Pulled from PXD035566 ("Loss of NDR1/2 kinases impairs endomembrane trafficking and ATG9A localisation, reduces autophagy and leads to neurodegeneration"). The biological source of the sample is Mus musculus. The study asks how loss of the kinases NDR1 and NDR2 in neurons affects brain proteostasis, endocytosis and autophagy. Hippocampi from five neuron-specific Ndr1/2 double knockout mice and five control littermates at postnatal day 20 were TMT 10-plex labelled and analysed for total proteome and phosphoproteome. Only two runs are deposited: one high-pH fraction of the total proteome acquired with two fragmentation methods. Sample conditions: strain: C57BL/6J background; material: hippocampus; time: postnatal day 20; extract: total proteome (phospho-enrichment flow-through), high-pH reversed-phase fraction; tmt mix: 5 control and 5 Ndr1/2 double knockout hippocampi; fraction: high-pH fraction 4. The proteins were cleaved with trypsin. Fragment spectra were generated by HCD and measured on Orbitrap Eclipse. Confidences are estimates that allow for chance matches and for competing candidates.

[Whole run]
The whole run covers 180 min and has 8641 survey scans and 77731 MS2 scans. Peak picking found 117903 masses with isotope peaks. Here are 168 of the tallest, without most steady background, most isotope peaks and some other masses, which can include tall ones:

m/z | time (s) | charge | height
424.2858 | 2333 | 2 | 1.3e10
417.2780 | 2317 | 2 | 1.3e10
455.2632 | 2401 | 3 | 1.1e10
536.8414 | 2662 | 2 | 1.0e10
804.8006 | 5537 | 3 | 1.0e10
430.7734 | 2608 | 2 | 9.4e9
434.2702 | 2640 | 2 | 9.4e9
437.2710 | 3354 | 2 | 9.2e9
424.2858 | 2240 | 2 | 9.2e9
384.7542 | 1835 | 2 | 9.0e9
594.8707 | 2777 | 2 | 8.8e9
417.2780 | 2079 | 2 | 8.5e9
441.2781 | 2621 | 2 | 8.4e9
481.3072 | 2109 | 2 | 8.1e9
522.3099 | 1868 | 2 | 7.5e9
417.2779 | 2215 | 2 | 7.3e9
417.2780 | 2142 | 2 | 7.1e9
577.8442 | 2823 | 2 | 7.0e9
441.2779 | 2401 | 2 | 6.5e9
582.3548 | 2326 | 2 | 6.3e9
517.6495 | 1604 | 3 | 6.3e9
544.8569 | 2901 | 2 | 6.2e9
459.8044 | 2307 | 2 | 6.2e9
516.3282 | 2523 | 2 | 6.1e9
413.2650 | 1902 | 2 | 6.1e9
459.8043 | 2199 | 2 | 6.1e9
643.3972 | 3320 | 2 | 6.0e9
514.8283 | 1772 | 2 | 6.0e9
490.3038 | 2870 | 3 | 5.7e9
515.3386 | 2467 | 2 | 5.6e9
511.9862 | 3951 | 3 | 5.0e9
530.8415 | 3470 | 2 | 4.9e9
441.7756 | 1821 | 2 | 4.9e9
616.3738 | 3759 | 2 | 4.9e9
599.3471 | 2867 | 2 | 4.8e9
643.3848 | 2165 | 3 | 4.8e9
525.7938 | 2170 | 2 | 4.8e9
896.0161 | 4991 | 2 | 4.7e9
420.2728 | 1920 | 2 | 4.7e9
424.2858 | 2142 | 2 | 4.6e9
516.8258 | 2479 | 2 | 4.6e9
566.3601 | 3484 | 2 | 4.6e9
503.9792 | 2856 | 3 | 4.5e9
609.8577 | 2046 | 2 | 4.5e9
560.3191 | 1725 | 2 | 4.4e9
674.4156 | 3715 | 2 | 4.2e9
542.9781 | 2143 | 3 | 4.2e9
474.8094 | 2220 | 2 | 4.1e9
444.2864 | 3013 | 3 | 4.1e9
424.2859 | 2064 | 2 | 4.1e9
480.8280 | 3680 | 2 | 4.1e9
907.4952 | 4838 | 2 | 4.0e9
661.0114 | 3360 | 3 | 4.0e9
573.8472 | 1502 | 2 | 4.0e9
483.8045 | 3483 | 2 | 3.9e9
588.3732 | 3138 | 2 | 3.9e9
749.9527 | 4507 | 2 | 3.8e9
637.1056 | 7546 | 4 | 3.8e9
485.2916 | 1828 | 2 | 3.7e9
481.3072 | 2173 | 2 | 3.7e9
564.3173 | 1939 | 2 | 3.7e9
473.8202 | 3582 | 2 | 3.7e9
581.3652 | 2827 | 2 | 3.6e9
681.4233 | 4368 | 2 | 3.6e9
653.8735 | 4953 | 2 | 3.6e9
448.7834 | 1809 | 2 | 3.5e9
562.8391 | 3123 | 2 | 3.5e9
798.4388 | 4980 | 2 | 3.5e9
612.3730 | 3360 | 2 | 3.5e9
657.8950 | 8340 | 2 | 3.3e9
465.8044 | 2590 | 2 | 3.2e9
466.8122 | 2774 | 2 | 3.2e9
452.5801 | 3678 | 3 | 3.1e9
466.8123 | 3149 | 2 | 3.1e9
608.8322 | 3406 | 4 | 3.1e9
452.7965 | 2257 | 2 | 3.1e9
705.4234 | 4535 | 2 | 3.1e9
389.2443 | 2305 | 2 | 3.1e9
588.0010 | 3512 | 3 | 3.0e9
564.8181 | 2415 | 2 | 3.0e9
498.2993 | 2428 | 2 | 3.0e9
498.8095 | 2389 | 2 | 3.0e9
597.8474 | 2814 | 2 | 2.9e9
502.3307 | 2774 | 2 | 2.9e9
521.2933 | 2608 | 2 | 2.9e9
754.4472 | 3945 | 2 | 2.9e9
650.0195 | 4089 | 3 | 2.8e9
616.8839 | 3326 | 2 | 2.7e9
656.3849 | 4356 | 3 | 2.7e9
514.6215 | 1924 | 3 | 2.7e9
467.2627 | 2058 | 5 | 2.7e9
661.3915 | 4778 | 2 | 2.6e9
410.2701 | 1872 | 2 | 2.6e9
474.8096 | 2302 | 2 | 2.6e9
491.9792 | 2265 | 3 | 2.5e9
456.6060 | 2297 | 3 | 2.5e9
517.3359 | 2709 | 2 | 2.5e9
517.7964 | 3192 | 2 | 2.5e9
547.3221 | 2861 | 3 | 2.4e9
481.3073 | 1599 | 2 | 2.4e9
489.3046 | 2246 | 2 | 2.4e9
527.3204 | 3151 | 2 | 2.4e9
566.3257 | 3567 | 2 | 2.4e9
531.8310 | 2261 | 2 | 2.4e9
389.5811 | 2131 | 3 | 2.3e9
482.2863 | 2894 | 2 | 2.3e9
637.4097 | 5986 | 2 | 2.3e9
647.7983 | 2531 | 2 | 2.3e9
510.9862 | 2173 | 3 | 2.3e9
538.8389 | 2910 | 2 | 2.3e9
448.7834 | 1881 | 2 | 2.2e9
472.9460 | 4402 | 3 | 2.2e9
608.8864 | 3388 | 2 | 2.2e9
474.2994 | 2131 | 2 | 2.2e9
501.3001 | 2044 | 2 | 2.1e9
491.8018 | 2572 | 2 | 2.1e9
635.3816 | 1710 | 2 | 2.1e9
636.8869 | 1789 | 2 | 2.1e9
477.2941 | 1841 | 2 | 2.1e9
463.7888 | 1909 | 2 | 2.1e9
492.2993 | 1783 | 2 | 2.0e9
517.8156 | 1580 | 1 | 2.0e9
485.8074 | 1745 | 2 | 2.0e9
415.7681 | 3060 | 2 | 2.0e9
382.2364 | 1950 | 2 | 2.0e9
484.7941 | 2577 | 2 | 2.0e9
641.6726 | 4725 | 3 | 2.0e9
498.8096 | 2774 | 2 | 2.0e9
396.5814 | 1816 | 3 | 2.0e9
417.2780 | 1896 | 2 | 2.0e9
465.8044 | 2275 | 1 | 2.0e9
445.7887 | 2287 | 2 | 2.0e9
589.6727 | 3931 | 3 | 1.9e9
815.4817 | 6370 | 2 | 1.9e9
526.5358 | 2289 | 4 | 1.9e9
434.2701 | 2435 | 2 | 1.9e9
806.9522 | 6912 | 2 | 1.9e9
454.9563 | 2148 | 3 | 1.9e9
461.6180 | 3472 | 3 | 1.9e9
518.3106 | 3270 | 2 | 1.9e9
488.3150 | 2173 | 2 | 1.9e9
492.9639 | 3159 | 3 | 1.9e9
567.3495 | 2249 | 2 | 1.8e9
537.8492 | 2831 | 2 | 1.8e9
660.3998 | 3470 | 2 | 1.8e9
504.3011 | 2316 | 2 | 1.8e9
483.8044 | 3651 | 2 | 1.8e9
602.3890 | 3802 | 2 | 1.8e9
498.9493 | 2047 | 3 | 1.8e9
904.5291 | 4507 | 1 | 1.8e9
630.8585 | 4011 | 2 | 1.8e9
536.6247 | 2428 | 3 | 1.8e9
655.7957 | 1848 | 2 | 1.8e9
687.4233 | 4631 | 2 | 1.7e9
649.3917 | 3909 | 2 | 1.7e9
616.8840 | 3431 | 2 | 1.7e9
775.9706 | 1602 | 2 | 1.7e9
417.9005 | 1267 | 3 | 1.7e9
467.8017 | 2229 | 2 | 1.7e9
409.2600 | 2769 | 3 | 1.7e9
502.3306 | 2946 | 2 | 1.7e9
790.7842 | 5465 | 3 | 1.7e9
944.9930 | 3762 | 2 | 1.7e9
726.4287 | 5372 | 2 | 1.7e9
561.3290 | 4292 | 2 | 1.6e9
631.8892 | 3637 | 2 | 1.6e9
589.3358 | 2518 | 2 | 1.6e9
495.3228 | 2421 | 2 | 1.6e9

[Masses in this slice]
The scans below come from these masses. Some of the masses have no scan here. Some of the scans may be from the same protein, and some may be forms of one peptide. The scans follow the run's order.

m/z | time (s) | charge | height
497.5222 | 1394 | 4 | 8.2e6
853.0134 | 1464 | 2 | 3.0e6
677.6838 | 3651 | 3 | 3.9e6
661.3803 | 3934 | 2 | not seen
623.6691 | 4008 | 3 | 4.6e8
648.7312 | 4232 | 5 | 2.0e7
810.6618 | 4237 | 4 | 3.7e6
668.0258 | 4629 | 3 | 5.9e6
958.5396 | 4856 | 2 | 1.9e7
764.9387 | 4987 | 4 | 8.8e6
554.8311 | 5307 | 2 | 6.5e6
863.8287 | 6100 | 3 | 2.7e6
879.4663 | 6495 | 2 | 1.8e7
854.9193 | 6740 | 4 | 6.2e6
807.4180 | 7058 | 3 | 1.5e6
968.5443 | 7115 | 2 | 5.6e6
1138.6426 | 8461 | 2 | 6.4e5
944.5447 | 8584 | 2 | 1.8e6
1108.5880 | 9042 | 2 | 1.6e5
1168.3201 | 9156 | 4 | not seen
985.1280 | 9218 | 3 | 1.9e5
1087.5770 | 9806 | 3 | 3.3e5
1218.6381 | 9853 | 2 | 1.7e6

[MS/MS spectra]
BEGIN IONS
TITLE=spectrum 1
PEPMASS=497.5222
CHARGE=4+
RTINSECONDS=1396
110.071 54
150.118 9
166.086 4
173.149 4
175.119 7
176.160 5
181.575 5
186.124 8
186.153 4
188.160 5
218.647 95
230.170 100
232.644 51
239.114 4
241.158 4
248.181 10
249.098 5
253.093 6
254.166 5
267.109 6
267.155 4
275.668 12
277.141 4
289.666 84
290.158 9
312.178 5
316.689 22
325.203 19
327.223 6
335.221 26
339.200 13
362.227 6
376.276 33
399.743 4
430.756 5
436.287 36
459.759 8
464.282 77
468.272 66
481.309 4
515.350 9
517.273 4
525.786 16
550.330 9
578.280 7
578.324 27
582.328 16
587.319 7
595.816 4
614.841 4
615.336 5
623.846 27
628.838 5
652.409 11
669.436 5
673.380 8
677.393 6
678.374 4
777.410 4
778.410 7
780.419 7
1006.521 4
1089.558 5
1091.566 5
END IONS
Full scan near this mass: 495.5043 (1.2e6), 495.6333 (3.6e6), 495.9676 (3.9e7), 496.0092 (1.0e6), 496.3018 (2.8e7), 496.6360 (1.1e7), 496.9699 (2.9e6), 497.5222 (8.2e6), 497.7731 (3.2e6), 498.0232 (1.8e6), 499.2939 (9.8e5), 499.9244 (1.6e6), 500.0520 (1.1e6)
Best hit: [+229.1629]-PHNVM[+15.9949]IDHEHRK[+229.1629]
Assignment confidence: 99%
Close rivals: none close
Protein: Casein kinase II subunit alpha (Csnk2a1, Q60737)
Assigned peaks: whole tag = 230.170, b3²⁺ = 289.666, b2 = 464.282, y5²⁺ = 468.272, imm. H = 110.071, b2²⁺ = 232.644, a2 = 436.287, y1 = 376.276, b3 = 578.324, y3²⁺ = 335.221, y6²⁺ = 525.786, y7²⁺ = 582.328, b4²⁺ = 339.200, y3-NH3 = 652.409, y2-NH3 = 515.350, a3 = 550.330, y5-NH3²⁺ = 459.759, HE internal = 267.109, DH internal = 253.093, b4 = 677.393, b1 = 327.223, y3 = 669.436, HE-H2O internal = 249.098, y4²⁺ = 399.743, y6-NH3²⁺ = 517.273, HE-CO internal = 239.114

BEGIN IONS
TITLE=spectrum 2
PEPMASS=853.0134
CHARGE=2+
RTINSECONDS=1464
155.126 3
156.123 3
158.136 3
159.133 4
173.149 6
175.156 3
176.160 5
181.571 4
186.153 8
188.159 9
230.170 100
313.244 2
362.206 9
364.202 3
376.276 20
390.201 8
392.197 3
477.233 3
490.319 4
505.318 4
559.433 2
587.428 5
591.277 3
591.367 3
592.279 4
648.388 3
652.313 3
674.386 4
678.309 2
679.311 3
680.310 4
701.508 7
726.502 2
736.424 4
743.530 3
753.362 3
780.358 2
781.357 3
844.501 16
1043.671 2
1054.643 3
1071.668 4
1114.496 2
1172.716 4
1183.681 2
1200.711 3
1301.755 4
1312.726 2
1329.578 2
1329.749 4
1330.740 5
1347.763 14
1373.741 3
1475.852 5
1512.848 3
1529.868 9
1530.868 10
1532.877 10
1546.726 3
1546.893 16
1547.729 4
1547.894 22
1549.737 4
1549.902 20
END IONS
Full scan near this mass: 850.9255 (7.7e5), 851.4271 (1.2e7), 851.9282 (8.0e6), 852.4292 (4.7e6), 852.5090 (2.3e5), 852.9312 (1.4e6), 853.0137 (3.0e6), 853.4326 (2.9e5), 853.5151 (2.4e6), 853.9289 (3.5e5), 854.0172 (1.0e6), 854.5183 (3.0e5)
Best hit: [+229.1629]-K[+229.1629]RQAEEEK[+229.1629]
Assignment confidence: 99%
Close rivals: none close
Protein: Ubiquitin carboxyl-terminal hydrolase 5 (Usp5, P56399)
Assigned peaks: whole tag = 230.170, y1 = 376.276, parent-NH3²⁺ = 844.501, b1 = 587.428, a7 = 1301.755, b7 = 1329.749, a6 = 1172.716, b5 = 1071.668, y2 = 505.318, b5-NH3 = 1054.643, b2 = 743.530, b6 = 1200.711, a1 = 559.433, b2-NH3 = 726.502, b7-NH3 = 1312.726, a5 = 1043.671, b6-NH3 = 1183.681
Likely interfering peptide: [+229.1629]-C[+57.0215]SNSTSTSGTNK[+229.1629] (2+), giving b2 = 477.233, y2 = 490.319, b3 = 591.277, y3 = 591.367, y4 = 648.388, b4 = 678.309

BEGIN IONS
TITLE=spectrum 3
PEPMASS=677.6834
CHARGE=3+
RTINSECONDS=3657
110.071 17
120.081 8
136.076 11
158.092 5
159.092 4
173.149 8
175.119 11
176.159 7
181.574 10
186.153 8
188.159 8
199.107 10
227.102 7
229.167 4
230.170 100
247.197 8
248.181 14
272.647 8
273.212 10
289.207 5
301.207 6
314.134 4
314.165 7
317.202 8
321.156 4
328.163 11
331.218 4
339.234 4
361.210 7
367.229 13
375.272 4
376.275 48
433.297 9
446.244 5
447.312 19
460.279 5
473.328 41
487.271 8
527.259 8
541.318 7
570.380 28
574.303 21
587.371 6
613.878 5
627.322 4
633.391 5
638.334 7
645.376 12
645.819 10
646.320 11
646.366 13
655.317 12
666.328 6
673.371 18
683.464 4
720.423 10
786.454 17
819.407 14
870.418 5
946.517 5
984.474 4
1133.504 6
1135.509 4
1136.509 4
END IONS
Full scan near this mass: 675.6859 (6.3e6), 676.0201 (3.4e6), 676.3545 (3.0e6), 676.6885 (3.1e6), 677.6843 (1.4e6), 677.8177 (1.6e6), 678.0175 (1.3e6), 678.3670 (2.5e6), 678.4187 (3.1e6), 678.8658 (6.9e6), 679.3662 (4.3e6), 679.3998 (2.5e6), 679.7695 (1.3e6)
Best hit: [+229.1629]-HC[+57.0215]QLSETPESWAK[+229.1629]
Assignment confidence: 99%
Close rivals: none close
Protein: Nuclear pore complex protein Nup98-Nup96 (Nup98, Q6PFD9)
Assigned peaks: whole tag = 230.170, y1 = 376.275, y2 = 447.312, imm. H = 110.071, b1 = 367.229, b3 = 655.317, b3²⁺ = 328.163, y4 = 720.423, b2 = 527.259, y3²⁺ = 317.202, y3 = 633.391, y6 = 946.517, PES internal = 314.134, a1 = 339.234, b6 = 984.474, imm. W = 159.092, a3 = 627.322

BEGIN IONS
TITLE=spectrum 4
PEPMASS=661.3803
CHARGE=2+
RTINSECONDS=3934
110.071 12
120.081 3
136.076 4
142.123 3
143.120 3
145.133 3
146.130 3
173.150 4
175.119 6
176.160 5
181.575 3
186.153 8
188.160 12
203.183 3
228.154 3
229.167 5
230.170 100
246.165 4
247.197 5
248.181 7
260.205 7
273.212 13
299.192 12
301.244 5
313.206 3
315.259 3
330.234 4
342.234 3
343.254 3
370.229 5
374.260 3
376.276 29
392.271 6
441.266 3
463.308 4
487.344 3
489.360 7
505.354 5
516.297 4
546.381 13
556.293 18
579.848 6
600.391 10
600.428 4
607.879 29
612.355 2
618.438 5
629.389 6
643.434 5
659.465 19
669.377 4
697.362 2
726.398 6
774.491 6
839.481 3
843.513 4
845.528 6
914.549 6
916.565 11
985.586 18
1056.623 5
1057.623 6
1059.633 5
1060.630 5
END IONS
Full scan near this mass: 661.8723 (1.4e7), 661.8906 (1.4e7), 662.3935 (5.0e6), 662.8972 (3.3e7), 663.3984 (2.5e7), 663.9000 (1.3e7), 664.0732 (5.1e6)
Best hit: [+229.1629]-LAQSDMAK[+229.1629]
Assignment confidence: 30%
Close rivals: none of these, 70%
Protein: Nuclear pore complex protein Nup98-Nup96 (Nup98, Q6PFD9), if the peptide is right
Assigned peaks: whole tag = 230.170, y1 = 376.276, b4 = 629.389, b5-H2O = 726.398, b1 = 343.254, a1 = 315.259, b4-NH3 = 612.355

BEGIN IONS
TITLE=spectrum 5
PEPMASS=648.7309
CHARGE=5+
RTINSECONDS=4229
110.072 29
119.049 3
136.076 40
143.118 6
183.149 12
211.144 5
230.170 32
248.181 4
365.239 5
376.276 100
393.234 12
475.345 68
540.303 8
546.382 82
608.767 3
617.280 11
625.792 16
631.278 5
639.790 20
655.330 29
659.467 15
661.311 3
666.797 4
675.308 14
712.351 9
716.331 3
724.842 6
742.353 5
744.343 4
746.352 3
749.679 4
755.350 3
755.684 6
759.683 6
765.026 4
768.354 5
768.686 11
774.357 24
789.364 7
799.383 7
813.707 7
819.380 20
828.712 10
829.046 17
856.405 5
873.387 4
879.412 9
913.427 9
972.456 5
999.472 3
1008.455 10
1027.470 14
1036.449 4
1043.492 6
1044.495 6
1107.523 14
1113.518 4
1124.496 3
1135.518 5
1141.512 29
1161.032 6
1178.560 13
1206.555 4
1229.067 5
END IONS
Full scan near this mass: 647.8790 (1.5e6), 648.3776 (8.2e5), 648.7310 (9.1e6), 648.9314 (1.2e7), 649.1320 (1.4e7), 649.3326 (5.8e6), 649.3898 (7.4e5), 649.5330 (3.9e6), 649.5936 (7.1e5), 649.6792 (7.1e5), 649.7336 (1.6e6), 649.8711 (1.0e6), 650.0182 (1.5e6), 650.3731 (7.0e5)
Best hit: [+229.1629]-YFDGSGGNNHAVEHYRETGYPLAVK[+229.1629]
Assignment confidence: 99%
Close rivals: none close
Protein: Ubiquitin carboxyl-terminal hydrolase 5 (Usp5, P56399)
Assigned peaks: y1 = 376.276, y3 = 546.382, y2 = 475.345, imm. Y = 136.076, whole tag = 230.170, b3 = 655.330, imm. H = 110.072, b9 = 1141.512, b19³⁺ = 774.357, b10²⁺ = 639.790, b20³⁺ isotope = 829.046, y4 = 659.467, b8 = 1027.470, b11²⁺ = 675.308, b1 = 393.234, PL-CO internal = 183.149, b20³⁺ = 828.712, b7 = 913.427, b4 = 712.351, b2 = 540.303, b13²⁺ = 789.364, b5 = 799.383, b12²⁺ = 724.842, b19²⁺ = 1161.032, b18³⁺ isotope = 755.684, b10-NH3²⁺ = 631.278, PL internal = 211.144, b6 = 856.405, a1 = 365.239, a9 = 1113.518, b11-NH3²⁺ = 666.797, b18³⁺ = 755.350, b9-NH3 = 1124.496, a8 = 999.472, b12-NH3²⁺ = 716.331

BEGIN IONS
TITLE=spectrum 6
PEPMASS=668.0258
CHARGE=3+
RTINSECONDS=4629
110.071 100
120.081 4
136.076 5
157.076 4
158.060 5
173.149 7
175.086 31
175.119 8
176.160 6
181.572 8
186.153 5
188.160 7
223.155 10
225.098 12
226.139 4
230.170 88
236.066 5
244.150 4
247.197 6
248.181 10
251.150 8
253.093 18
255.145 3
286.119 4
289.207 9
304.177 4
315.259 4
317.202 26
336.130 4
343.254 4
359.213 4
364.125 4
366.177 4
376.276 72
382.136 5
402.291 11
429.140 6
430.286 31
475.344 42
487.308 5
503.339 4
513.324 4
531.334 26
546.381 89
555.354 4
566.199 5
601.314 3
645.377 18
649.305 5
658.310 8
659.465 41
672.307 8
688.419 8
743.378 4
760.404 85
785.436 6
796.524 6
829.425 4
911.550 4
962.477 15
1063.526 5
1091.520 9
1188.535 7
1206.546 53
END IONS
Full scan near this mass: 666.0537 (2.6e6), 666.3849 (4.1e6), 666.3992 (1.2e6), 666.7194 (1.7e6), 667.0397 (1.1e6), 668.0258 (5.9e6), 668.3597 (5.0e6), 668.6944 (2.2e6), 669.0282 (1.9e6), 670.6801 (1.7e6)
Best hit: none found

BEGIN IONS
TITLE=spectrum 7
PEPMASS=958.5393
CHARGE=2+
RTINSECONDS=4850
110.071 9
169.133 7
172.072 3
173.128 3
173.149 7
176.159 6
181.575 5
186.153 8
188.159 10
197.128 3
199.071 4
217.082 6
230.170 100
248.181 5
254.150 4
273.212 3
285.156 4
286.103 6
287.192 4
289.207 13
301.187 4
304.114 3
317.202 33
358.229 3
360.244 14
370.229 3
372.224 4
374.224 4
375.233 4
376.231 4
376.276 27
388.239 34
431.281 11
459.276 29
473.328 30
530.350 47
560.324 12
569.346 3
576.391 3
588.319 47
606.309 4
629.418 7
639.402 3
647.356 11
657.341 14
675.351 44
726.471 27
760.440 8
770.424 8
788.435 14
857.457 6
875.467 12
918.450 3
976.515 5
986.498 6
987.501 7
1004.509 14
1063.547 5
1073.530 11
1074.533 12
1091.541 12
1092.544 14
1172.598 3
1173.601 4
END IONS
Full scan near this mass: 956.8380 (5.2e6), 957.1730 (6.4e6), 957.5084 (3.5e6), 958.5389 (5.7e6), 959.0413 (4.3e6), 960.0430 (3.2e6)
Best hit: [+229.1629]-SAAESISESVPVGPK[+229.1629]
Assignment confidence: 99%
Close rivals: none close
Protein: Ubiquitin carboxyl-terminal hydrolase 5 (Usp5, P56399)
Assigned peaks: whole tag = 230.170, b4 = 588.319, y3 = 530.350, b5 = 675.351, b2 = 388.239, b1 = 317.202, y2 = 473.328, b3 = 459.276, y5 = 726.471, y1 = 376.276, a2 = 360.244, b9 isotope = 1092.544, b6 = 788.435, b8 = 1004.509, b5-H2O = 657.341, a1 = 289.207, b7 = 875.467, b9-H2O isotope = 1074.533, b9 = 1091.541, a4 = 560.324, b9-H2O = 1073.530, a5 = 647.356, a3 = 431.281, a6 = 760.440, b6-H2O = 770.424, y4 = 629.418, b8-H2O isotope = 987.501, VP-CO internal = 169.133, SES-H2O internal = 286.103, ES internal = 217.082, b7-H2O = 857.457, b8-H2O = 986.498, a9 = 1063.547, a8 = 976.515, ES-H2O internal = 199.071, b10-H2O isotope = 1173.601, PVG internal = 254.150, b10-H2O = 1172.598, VP internal = 197.128, b2-H2O = 370.229, SES internal = 304.114

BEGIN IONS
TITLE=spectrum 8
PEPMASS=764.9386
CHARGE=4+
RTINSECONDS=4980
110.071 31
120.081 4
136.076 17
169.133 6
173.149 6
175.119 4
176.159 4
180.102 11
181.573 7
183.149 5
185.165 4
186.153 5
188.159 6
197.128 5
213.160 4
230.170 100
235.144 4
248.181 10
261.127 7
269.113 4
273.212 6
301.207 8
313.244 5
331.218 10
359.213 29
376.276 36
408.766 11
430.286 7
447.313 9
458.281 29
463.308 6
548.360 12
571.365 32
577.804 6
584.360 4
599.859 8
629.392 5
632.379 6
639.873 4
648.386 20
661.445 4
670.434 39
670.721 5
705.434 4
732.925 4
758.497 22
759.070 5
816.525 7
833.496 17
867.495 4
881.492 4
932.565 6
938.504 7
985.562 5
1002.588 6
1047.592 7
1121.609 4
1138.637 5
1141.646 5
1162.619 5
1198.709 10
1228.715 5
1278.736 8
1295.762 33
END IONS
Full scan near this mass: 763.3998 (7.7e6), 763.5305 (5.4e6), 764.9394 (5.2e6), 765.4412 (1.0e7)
Best hit: [+229.1629]-EVIVYVDDNQK[+229.1629]PPVGEGLNRK[+229.1629]
Assignment confidence: 99%
Close rivals: none close
Protein: Nuclear pore complex protein Nup98-Nup96 (Nup98, Q6PFD9)
Assigned peaks: whole tag = 230.170, b4 = 670.434, y1 = 376.276, y10 = 1295.762, b3 = 571.365, b1 = 359.213, b2 = 458.281, y10²⁺ = 648.386, imm. Y = 136.076, b5 = 833.496, y5²⁺ = 408.766, a1 = 331.218, y9 = 1198.709, y9²⁺ = 599.859, y10-NH3 = 1278.736, a2 = 430.286, y5 = 816.525, b7 = 1047.592, y7 = 1002.588, y13³⁺ = 632.379, PV-CO internal = 169.133, b6 = 932.565, PV internal = 197.128, b8 = 1162.619, y3-NH3 = 629.392, y14³⁺ = 670.721, y7-NH3 = 985.562, VI internal = 213.160, y10-NH3²⁺ = 639.873, b11²⁺ = 881.492, VI-CO internal = 185.165

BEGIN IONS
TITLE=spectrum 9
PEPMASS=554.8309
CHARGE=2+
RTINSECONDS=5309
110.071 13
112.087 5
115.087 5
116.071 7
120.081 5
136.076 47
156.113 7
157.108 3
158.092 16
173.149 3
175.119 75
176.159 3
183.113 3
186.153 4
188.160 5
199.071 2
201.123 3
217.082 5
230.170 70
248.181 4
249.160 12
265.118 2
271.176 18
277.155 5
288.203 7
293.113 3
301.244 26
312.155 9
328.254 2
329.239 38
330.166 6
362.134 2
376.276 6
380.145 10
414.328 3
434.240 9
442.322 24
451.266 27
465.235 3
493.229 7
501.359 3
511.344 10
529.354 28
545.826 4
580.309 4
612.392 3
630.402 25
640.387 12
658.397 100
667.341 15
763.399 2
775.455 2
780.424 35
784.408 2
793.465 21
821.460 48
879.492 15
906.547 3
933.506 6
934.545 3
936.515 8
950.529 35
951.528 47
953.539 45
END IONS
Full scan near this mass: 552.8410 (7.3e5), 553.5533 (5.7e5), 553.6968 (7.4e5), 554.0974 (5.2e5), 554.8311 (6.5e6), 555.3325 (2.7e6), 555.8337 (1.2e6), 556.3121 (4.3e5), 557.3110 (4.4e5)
Best hit: [+229.1629]-VLSEYLR
Assignment confidence: 99%
Close rivals: none close
Protein: Phosphoethanolamine/phosphocholine phosphatase (Phospho1, Q8R2H9)
Assigned peaks: b4 = 658.397, y1 = 175.119, whole tag = 230.170, b5 = 821.460, imm. Y = 136.076, b1 = 329.239, y6 = 780.424, b3 = 529.354, y3 = 451.266, a1 = 301.244, a4 = 630.402, b2 = 442.322, a5 = 793.465, y2-NH3 = 271.176, y1-NH3 = 158.092, y5 = 667.341, b4-H2O = 640.387, YL-CO internal = 249.160, b3-H2O = 511.344, SEY internal = 380.145, y3-NH3 = 434.240, LSE-H2O internal = 312.155, y2 = 288.203, LSEY internal = 493.229, LSE internal = 330.166, imm. R-NH3 = 112.087, SE internal = 217.082, YL internal = 277.155, y4 = 580.309, parent-H2O²⁺ = 545.826, b6 = 934.545, a3 = 501.359, LS internal = 201.123, a2 = 414.328, a6 = 906.547, y1-H2O = 157.108, EY internal = 293.113, LS-H2O internal = 183.113, SE-H2O internal = 199.071, EY-CO internal = 265.118, y6-NH3 = 763.399, SEY-H2O internal = 362.134

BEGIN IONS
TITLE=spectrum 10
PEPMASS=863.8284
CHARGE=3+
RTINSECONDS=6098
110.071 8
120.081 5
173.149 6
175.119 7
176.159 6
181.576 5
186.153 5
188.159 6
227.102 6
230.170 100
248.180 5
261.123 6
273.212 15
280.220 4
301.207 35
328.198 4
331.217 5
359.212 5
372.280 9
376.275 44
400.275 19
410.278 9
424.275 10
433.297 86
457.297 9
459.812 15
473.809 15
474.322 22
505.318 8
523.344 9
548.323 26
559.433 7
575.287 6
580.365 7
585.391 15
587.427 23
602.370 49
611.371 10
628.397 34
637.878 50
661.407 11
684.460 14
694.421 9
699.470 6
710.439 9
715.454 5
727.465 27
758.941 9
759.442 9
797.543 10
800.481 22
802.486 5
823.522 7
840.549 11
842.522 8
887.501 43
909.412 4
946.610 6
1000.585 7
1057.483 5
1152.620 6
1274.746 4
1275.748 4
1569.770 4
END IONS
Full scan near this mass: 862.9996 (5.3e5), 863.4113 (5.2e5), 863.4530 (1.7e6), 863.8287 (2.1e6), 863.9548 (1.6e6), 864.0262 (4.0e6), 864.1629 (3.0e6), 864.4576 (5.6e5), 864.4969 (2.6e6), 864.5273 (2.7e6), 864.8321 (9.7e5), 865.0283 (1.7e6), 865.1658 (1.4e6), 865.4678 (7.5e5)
Best hit: [+229.1629]-K[+229.1629]PYVVNDLEAEASLPEK[+229.1629]
Assignment confidence: 99%
Close rivals: none close
Protein: Nucleolar protein 16 (Nop16, Q9CPT5)
Assigned peaks: whole tag = 230.170, b7²⁺ = 637.878, y3 = 602.370, y1 = 376.275, b1 = 587.427, b4²⁺ = 473.809, b3²⁺ = 424.275, b9²⁺ isotope = 759.442, b8²⁺ = 694.421, b5²⁺ = 523.344, b9²⁺ = 758.941, y2 = 505.318, a1 = 559.433, b6²⁺ = 580.365, b4 = 946.610, y4 = 715.454, y5 = 802.486, b7 isotope = 1275.748, b7 = 1274.746

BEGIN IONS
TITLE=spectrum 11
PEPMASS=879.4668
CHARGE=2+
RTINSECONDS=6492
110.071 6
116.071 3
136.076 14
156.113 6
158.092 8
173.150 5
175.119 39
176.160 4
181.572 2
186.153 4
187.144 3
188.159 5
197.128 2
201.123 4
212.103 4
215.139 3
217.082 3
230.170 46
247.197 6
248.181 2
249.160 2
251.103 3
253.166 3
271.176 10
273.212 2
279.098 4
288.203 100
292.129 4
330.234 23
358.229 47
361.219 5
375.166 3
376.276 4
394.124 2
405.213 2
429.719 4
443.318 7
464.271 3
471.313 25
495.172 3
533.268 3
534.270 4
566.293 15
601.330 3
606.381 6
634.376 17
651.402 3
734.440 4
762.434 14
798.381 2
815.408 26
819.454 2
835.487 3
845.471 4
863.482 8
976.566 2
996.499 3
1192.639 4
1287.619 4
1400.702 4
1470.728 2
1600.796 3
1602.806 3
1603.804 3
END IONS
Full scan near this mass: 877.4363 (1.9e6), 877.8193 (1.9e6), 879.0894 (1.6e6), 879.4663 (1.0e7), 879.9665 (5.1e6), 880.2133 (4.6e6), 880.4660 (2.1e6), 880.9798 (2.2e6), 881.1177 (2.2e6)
Best hit: [+229.1629]-QLYQTLTDYDIR
Assignment confidence: 99%
Close rivals: none close
Protein: Casein kinase II subunit alpha (Csnk2a1, Q60737)
Assigned peaks: y2 = 288.203, b1 = 358.229, whole tag = 230.170, y1 = 175.119, b2 = 471.313, a1 = 330.234, b3 = 634.376, y4 = 566.293, b4 = 762.434, imm. Y = 136.076, y2-NH3 = 271.176, b5 = 863.482, y1-NH3 = 158.092, a2 = 443.318, a3 = 606.381, b8 = 1192.639, b5-H2O = 845.471, y11 = 1400.702, YQ internal = 292.129, y10 = 1287.619, DY internal = 279.098, a4 = 734.440, TDYD internal = 495.172, DY-CO internal = 251.103, TL-CO internal = 187.144, TL internal = 215.139, y8 = 996.499, a5 = 835.487, TD internal = 217.082, TL-H2O internal = 197.128, DYD internal = 394.124, LYQ internal = 405.213, b10 = 1470.728, b6 = 976.566

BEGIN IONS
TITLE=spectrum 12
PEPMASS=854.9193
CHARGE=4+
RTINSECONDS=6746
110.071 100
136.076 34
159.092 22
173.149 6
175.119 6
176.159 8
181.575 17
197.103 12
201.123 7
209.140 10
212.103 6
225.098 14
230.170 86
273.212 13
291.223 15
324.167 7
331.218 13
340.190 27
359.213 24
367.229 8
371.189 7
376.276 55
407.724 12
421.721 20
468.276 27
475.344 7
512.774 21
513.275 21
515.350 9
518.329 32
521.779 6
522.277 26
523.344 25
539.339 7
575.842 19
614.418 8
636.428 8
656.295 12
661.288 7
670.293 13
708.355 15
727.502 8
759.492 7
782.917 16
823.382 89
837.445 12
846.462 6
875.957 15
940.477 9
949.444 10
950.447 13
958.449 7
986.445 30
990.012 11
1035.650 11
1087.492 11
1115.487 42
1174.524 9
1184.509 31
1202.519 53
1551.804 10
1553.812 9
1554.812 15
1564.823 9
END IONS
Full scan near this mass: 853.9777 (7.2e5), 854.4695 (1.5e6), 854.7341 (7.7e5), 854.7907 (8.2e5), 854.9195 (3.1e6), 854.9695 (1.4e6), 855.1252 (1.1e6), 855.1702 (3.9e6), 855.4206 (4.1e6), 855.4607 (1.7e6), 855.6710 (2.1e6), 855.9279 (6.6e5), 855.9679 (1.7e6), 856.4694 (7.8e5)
Best hit: [+229.1629]-EYWDYESHVVEWGNQDDYQLVRK[+229.1629]
Assignment confidence: 99%
Close rivals: none close
Protein: Casein kinase II subunit alpha (Csnk2a1, Q60737)
Assigned peaks: imm. H = 110.071, b4 = 823.382, whole tag = 230.170, y1 = 376.276, b7 = 1202.519, b6 = 1115.487, imm. Y = 136.076, y6²⁺ = 518.329, b7-H2O = 1184.509, b5 = 986.445, b2 = 522.277, b1 = 359.213, imm. W = 159.092, y7²⁺ = 575.842, y11²⁺ = 782.917, b3 = 708.355, y12²⁺ = 875.957, SH internal = 225.098, b8²⁺ = 670.293, a1 = 331.218, SH-CO internal = 197.103, a6 = 1087.492, y6 = 1035.650, y14²⁺ = 990.012, a7 = 1174.524, y13²⁺ = 940.477, y11 = 1564.823, y2-NH3 = 515.350, y4-NH3 = 727.502, y3-NH3 = 614.418, a5 = 958.449, b8-H2O²⁺ = 661.288, SHV internal = 324.167

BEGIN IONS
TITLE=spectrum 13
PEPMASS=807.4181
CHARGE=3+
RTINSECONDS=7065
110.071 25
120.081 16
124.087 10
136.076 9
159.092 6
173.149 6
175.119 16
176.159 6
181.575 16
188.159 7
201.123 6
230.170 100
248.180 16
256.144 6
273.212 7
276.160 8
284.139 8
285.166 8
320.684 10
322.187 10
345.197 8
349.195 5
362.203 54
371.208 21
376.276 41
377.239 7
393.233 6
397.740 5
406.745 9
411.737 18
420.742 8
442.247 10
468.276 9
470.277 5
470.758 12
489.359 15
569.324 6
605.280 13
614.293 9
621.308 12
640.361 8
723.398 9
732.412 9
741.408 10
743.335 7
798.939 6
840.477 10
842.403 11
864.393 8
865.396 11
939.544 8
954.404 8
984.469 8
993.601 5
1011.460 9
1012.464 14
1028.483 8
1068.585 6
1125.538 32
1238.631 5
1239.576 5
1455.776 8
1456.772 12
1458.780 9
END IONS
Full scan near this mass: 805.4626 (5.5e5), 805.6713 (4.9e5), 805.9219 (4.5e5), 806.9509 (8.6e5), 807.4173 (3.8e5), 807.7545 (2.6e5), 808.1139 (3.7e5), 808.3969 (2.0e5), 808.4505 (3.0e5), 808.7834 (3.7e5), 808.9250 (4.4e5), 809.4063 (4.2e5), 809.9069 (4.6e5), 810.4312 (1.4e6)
Best hit: [+229.1629]-THTATVVELNPWVEYEFR
Assignment confidence: 99%
Close rivals: none close
Protein: Contactin-3 (Cntn3, Q07409)
Assigned peaks: whole tag = 230.170, b5-H2O²⁺ = 362.203, y8 = 1125.538, imm. H = 110.071, b5²⁺ = 371.208, b6-H2O²⁺ = 411.737, imm. F = 120.081, y1 = 175.119, y6 = 842.403, b4²⁺ = 320.684, y2 = 322.187, b6 = 840.477, b5 = 741.408, y4 = 614.293, imm. Y = 136.076, y7-NH3 = 1011.460, b5-H2O = 723.398, b2 = 468.276, y7 = 1028.483, b3²⁺ = 285.166, b4 = 640.361, PW internal = 284.139, b3-H2O²⁺ = 276.160, b6²⁺ = 420.742, b7 = 939.544, y5 = 743.335, PW-CO internal = 256.144, TV internal = 201.123, b3 = 569.324, imm. W = 159.092, b8 = 1068.585, y9 = 1239.576, b7²⁺ = 470.277

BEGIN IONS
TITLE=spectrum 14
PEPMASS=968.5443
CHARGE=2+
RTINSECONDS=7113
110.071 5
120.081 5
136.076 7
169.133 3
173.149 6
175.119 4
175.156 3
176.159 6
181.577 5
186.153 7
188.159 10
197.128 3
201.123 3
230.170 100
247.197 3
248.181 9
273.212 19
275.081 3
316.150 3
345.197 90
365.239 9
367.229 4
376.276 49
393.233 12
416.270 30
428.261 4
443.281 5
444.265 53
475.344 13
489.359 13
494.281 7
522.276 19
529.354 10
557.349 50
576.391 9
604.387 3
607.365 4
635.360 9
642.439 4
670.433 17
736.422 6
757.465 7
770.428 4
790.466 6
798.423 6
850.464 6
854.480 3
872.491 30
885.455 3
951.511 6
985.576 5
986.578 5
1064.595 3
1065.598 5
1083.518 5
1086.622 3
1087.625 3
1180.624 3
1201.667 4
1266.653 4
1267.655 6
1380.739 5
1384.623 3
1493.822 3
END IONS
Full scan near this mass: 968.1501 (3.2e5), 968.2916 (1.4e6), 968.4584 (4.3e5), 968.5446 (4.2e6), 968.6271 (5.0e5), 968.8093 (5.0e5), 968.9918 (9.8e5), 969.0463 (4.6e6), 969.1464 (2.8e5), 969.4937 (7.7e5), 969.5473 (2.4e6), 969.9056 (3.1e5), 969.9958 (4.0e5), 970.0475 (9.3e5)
Best hit: [+229.1629]-DVLLSDLTNC[+57.0215]TVK[+229.1629]
Assignment confidence: 99%
Close rivals: none close
Protein: Tubulin-specific chaperone C (Tbcc, Q8VCN9)
Assigned peaks: whole tag = 230.170, b1 = 345.197, b2 = 444.265, b3 = 557.349, y1 = 376.276, a2 = 416.270, b6 = 872.491, b4 = 670.433, y2 = 475.344, a3 = 529.354, y3 = 576.391, b5 = 757.465, y4 = 736.422, y6 = 951.511, y5 = 850.464, b7 isotope = 986.578, b7 = 985.576, a4 = 642.439, y9 = 1266.653, b8 isotope = 1087.625, y7 = 1064.595, LSD internal = 316.150, b6-H2O = 854.480, b8 = 1086.622, NC[+57.0215] internal = 275.081, LS internal = 201.123

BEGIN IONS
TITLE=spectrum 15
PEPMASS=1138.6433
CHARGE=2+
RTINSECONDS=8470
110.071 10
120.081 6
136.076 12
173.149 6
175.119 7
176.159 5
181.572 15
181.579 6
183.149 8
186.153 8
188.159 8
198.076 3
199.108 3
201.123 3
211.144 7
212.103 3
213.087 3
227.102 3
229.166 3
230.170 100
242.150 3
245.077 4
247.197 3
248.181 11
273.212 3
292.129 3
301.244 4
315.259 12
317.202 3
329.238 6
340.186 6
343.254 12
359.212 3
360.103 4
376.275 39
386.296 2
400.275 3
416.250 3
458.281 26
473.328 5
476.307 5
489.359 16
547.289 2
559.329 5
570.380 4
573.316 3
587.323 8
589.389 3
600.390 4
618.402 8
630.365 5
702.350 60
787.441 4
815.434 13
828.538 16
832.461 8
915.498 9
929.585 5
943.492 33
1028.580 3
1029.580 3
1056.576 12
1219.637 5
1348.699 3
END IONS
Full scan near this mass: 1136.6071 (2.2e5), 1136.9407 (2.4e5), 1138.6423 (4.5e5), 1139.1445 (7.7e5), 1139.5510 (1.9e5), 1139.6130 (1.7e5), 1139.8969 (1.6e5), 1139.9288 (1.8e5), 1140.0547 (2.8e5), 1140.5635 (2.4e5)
Best hit: [+229.1629]-LDEDLQLYQTPLELK[+229.1629]
Assignment confidence: 99%
Close rivals: none close
Protein: Nuclear pore complex protein Nup98-Nup96 (Nup98, Q6PFD9)
Assigned peaks: whole tag = 230.170, b4 = 702.350, y1 = 376.275, b6 = 943.492, b2 = 458.281, y5 = 828.538, y2 = 489.359, b5 = 815.434, b1 = 343.254, a1 = 315.259, b7 = 1056.576, imm. Y = 136.076, a6 = 915.498, y3 = 618.402, PL-CO internal = 183.149, b3 = 587.323, PL internal = 211.144, PLE internal = 340.186, b8 = 1219.637, y6 = 929.585, a3 = 559.329, DED internal = 360.103, DE internal = 245.077, a5 = 787.441, y3-H2O = 600.390, LQ internal = 242.150, YQ internal = 292.129, a7 isotope = 1029.580, a7 = 1028.580, TP internal = 199.108

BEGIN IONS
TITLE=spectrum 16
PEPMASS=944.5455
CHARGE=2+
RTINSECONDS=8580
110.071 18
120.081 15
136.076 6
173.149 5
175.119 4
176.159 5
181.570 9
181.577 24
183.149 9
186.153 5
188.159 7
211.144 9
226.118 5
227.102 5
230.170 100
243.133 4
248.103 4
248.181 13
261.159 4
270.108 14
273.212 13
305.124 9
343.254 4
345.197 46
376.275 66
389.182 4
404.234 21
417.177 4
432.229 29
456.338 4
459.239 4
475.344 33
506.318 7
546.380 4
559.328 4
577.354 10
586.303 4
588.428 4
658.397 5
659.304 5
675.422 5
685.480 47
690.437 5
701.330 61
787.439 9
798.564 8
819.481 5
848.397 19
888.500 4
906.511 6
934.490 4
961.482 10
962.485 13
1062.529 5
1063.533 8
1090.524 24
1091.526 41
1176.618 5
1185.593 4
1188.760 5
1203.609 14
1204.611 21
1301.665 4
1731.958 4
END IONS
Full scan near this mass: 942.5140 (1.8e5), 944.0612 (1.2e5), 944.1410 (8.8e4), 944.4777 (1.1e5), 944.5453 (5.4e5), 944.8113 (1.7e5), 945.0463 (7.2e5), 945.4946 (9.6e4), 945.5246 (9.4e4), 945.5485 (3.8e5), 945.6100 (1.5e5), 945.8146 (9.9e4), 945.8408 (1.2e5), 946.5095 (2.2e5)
Best hit: [+229.1629]-DSPGDFLELPIVK[+229.1629]
Assignment confidence: 99%
Close rivals: none close
Protein: Nuclear pore complex protein Nup98-Nup96 (Nup98, Q6PFD9)
Assigned peaks: whole tag = 230.170, y1 = 376.275, b5 = 701.330, y4 = 685.480, b1 = 345.197, y2 = 475.344, b2 = 432.229, b8 = 1090.524, b9 isotope = 1204.611, a2 = 404.234, b6 = 848.397, imm. F = 120.081, b9 = 1203.609, PGD internal = 270.108, b7 = 961.482, LP internal = 211.144, LP-CO internal = 183.149, y5 = 798.564, PGDFLE internal = 659.304, a8 = 1062.529, b4 = 586.303, y3 = 588.428, FL internal = 261.159, PGDF internal = 417.177, LE internal = 243.133, b9-H2O = 1185.593

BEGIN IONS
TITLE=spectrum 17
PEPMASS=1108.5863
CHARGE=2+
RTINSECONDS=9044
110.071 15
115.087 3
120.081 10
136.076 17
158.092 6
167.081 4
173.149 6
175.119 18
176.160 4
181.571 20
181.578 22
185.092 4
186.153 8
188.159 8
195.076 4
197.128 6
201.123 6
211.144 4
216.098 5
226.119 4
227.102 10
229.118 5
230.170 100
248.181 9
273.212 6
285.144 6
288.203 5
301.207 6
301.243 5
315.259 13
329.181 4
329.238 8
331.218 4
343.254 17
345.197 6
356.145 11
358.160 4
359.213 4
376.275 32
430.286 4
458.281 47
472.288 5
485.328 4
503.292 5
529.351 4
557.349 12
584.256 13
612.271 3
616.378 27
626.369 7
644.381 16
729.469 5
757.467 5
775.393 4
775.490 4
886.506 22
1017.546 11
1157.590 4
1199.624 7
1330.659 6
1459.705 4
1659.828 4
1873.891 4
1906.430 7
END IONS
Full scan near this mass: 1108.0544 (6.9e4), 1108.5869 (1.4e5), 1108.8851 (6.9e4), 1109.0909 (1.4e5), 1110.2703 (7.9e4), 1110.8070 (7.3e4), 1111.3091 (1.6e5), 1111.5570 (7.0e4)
Best hit: [+229.1629]-LDVSIEMPEELDISQLR
Assignment confidence: 99%
Close rivals: none close
Protein: Ubiquitin carboxyl-terminal hydrolase 5 (Usp5, P56399)
Assigned peaks: whole tag = 230.170, b2 = 458.281, y5 = 616.378, b6 = 886.506, y1 = 175.119, b1 = 343.254, b4 = 644.381, PEELD internal = 584.256, a1 = 315.259, b3 = 557.349, b7 = 1017.546, PEE internal = 356.145, b4-H2O = 626.369, y10 = 1199.624, y11 = 1330.659, y1-NH3 = 158.092, y4 = 503.292, a5 = 729.469, b5 = 757.467, y2 = 288.203, a3 = 529.351, y14 = 1659.828, y12 = 1459.705, a2 = 430.286, ISQ internal = 329.181, ELD internal = 358.160

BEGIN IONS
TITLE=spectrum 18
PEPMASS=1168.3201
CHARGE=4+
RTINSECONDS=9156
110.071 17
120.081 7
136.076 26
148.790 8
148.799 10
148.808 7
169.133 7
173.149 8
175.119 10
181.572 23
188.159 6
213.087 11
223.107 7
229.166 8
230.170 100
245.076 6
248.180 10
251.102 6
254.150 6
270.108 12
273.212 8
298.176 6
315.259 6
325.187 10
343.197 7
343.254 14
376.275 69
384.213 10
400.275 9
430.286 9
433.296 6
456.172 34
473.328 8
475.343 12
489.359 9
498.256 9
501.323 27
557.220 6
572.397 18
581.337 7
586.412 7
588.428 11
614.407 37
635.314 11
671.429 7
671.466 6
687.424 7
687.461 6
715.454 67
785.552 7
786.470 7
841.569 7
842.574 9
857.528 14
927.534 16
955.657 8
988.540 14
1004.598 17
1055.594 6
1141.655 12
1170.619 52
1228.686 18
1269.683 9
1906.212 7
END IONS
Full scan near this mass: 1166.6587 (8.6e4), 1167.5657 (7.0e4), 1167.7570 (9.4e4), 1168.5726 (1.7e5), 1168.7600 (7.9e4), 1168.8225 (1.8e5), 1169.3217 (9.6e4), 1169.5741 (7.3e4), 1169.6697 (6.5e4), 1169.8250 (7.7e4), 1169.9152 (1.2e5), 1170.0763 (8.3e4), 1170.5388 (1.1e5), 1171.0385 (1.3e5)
Best hit: [+229.1629]-LGTITPDGADVYSYDEDDM[+15.9949]VLDPSLAEHLSHFGIDM[+15.9949]LK[+229.1629]
Assignment confidence: 90%
Close rivals: none close
Protein: Ubiquitin carboxyl-terminal hydrolase 5 (Usp5, P56399)
Assigned peaks: whole tag = 230.170, y1 = 376.275, b5 = 715.454, b10 = 1170.619, b4 = 614.407, PDGAD internal = 456.172, b3 = 501.323, imm. Y = 136.076, y3-CH4SO = 572.397, y9-CH4SO = 1228.686, y7-CH4SO = 1004.598, imm. H = 110.071, b7 = 927.534, y6-CH4SO = 857.528, b1 = 343.254, y8-CH4SO = 1141.655, PDG internal = 270.108, PD internal = 213.087, PSLAEH internal = 635.314, y2 = 489.359, b2 = 400.275, PSLAE internal = 498.256, b11 = 1269.683, a3 = 473.328, y4-CH4SO = 687.424, imm. F = 120.081, YS-CO internal = 223.107, a4 = 586.412, DE internal = 245.076, PSL internal = 298.176, a5 = 687.461, a1 = 315.259, b9 = 1055.594, YS internal = 251.102

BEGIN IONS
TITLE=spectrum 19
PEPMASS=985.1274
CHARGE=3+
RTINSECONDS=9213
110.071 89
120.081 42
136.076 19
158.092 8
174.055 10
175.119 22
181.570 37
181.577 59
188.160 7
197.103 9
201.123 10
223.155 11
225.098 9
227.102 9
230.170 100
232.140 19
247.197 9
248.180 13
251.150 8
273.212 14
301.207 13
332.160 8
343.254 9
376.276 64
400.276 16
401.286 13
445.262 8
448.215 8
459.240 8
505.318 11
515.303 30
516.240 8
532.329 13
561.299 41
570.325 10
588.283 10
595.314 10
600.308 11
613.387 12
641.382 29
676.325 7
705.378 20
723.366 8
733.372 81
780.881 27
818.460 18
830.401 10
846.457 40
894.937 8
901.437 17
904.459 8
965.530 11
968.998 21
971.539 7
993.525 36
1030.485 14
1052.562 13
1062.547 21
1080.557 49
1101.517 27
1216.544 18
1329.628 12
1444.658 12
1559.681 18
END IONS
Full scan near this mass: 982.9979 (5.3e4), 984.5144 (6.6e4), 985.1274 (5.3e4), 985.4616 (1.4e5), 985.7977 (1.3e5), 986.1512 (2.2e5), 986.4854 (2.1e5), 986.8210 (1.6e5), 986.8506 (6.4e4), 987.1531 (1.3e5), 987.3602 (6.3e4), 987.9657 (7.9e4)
Best hit: [+229.1629]-AVDW[+31.9898]IFSHIDDLDAEAAM[+15.9949]DISEGR
Assignment confidence: 90%
Close rivals: none close
Protein: Ubiquitin carboxyl-terminal hydrolase 5 (Usp5, P56399)
Assigned peaks: whole tag = 230.170, imm. H = 110.071, b4 = 733.372, b7 = 1080.557, imm. F = 120.081, y5 = 561.299, b5 = 846.457, b6 = 993.525, b3 = 515.303, y11-CH4SO = 1101.517, b11²⁺ = 780.881, y1 = 175.119, b7-H2O = 1062.547, a4 = 705.378, y2 = 232.140, y12-CH4SO = 1216.544, y15-CH4SO = 1559.681, a5 = 818.460, y9-CH4SO = 901.437, b2 = 400.276, b16²⁺ = 1030.485, a1 = 273.212, a7 = 1052.562, b1 = 301.207, y14-CH4SO = 1444.658, y13-CH4SO = 1329.628, HI-CO internal = 223.155, a6 = 965.530, b8-H2O²⁺ = 600.308, IS internal = 201.123, y8-CH4SO = 830.401, SH-CO internal = 197.103, SH internal = 225.098, y1-NH3 = 158.092, b13²⁺ = 894.937, HI internal = 251.150, y4 = 448.215, b10²⁺ = 723.366, W[+31.9898]I internal = 332.160, y6 = 676.325

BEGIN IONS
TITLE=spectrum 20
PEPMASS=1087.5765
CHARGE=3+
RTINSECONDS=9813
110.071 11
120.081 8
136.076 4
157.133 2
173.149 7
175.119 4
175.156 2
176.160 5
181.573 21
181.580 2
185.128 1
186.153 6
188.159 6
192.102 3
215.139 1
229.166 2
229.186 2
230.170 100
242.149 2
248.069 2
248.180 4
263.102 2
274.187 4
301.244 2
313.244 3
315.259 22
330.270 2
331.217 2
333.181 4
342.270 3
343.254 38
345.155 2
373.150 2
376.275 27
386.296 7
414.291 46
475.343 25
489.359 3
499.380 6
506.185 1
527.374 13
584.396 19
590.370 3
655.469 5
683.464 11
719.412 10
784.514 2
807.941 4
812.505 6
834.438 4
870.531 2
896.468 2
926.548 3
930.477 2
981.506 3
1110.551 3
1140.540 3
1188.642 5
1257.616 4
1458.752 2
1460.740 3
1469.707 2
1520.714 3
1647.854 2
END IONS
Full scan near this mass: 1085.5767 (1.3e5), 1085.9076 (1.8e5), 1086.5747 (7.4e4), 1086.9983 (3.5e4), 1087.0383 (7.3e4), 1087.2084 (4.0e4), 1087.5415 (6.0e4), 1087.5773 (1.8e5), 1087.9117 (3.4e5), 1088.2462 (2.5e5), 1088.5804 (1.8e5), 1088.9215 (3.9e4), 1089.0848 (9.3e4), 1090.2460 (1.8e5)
Best hit: [+229.1629]-LAIGVEGGFDLTEDK[+229.1629]FEFDEDVK[+229.1629]
Assignment confidence: 99%
Close rivals: none close
Protein: Ubiquitin carboxyl-terminal hydrolase 5 (Usp5, P56399)
Assigned peaks: whole tag = 230.170, b2 = 414.291, b1 = 343.254, y1 = 376.275, y2 = 475.343, a1 = 315.259, b4 = 584.396, b3 = 527.374, b5 = 683.464, y4 = 719.412, imm. F = 120.081, a2 = 386.296, b6 = 812.505, a3 = 499.380, b10 = 1188.642, a5 = 655.469, y9²⁺ = 807.941, y8 = 1257.616, y5 = 834.438, y3 = 590.370, b8 = 926.548, y7 = 1110.551, y6 = 981.506, AIG internal = 242.149, a6 = 784.514, FD internal = 263.102, AI-CO internal = 157.133, LT internal = 215.139, AI internal = 185.128

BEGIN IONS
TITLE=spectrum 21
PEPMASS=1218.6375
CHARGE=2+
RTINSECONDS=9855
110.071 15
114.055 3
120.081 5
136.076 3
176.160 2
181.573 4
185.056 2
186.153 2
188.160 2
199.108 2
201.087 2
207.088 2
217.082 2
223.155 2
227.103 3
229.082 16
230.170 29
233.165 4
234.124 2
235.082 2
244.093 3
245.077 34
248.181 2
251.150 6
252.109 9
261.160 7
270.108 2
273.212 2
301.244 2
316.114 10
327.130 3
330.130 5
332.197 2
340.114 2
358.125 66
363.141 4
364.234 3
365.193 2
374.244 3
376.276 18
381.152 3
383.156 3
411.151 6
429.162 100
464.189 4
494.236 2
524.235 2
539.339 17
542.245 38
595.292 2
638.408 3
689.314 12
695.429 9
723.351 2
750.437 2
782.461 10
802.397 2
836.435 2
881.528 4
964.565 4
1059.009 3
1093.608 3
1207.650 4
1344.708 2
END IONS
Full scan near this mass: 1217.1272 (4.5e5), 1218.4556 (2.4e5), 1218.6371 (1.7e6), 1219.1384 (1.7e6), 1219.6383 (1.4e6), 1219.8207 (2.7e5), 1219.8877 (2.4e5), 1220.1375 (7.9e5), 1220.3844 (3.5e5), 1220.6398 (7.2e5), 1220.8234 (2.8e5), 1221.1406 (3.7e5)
Best hit: [+42.0106]-ADEALFLLLHNEM[+15.9949]VSGVYK[+229.1629]
Assignment confidence: 99%
Close rivals: none close
Protein: Trafficking protein particle complex subunit 6B (Trappc6b, Q9D289)
Assigned peaks: b4 = 429.162, b3 = 358.125, b5 = 542.245, DE internal = 245.077, whole tag = 230.170, y1 = 376.276, y2 = 539.339, b2 = 229.082, imm. H = 110.071, b6 = 689.314, DEA internal = 316.114, y5 = 782.461, HN internal = 252.109, y4 = 695.429, LF internal = 261.160, LH internal = 251.150, b4-H2O = 411.151, a3 = 330.130, imm. F = 120.081, LF-CO internal = 233.165, HNE-H2O internal = 363.141, y6 = 881.528, y7-CH4SO = 964.565, y9-CH4SO = 1207.650, y3 = 638.408, LFL internal = 374.244, HNE internal = 381.152, imm. Y = 136.076, NE internal = 244.093, b1 = 114.055, LLH internal = 364.234, y8-CH4SO = 1093.608, b7 = 802.397, LHN internal = 365.193, DE-CO internal = 217.082, LH-CO internal = 223.155, b3-H2O = 340.114, y10-CH4SO = 1344.708, a2 = 201.087, ALF internal = 332.197, b5-H2O = 524.235, LHNE internal = 494.236

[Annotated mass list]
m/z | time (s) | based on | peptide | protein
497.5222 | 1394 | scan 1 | [+229.1629]-PHNVM[+15.9949]IDHEHRK[+229.1629] | Csnk2a1
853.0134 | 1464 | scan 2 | [+229.1629]-K[+229.1629]RQAEEEK[+229.1629] | Usp5
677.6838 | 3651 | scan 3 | [+229.1629]-HC[+57.0215]QLSETPESWAK[+229.1629] | Nup98
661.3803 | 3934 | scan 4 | [+229.1629]-LAQSDMAK[+229.1629] (only a guess) | Nup98, if the peptide is right
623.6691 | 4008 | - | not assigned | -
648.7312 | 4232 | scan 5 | [+229.1629]-YFDGSGGNNHAVEHYRETGYPLAVK[+229.1629] | Usp5
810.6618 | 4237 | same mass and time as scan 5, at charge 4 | [+229.1629]-YFDGSGGNNHAVEHYRETGYPLAVK[+229.1629] | Usp5
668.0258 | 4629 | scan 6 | not assigned | -
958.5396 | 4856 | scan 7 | [+229.1629]-SAAESISESVPVGPK[+229.1629] | Usp5
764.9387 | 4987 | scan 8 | [+229.1629]-EVIVYVDDNQK[+229.1629]PPVGEGLNRK[+229.1629] | Nup98
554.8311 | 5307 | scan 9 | [+229.1629]-VLSEYLR | Phospho1
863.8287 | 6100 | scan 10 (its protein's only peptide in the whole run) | [+229.1629]-K[+229.1629]PYVVNDLEAEASLPEK[+229.1629] | Nop16 (rests on one peptide)
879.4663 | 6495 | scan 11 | [+229.1629]-QLYQTLTDYDIR | Csnk2a1
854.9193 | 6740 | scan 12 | [+229.1629]-EYWDYESHVVEWGNQDDYQLVRK[+229.1629] | Csnk2a1
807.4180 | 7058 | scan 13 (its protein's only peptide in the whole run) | [+229.1629]-THTATVVELNPWVEYEFR | Cntn3 (rests on one peptide)
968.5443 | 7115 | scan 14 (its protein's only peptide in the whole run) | [+229.1629]-DVLLSDLTNC[+57.0215]TVK[+229.1629] | Tbcc (rests on one peptide)
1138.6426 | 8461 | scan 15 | [+229.1629]-LDEDLQLYQTPLELK[+229.1629] | Nup98
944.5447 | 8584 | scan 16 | [+229.1629]-DSPGDFLELPIVK[+229.1629] | Nup98
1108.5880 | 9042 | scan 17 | [+229.1629]-LDVSIEMPEELDISQLR | Usp5
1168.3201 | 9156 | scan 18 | [+229.1629]-LGTITPDGADVYSYDEDDM[+15.9949]VLDPSLAEHLSHFGIDM[+15.9949]LK[+229.1629] | Usp5
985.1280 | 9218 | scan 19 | [+229.1629]-AVDW[+31.9898]IFSHIDDLDAEAAM[+15.9949]DISEGR | Usp5
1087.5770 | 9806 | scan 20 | [+229.1629]-LAIGVEGGFDLTEDK[+229.1629]FEFDEDVK[+229.1629] | Usp5
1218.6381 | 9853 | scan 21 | [+42.0106]-ADEALFLLLHNEM[+15.9949]VSGVYK[+229.1629] | Trappc6b

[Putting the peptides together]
- Scans 1, 11 and 12: 3 peptides of Casein kinase II subunit alpha (Csnk2a1, Q60737). These scans cover residues 22-44, 123-134 and 159-170 of its 391 residues.
- Scans 2, 5, 7, 17, 18, 19 and 20: 7 peptides of Ubiquitin carboxyl-terminal hydrolase 5 (Usp5, P56399). These scans cover residues 99-121, 223-285, 509-516, 587-603 and 755-793 of its 858 residues.
- Scans 3, 8, 15 and 16: 4 peptides of Nuclear pore complex protein Nup98-Nup96 (Nup98, Q6PFD9). These scans cover residues 798-818, 1207-1221, 1254-1266 and 1588-1600 of its 1816 residues. Scan 4 may belong here too.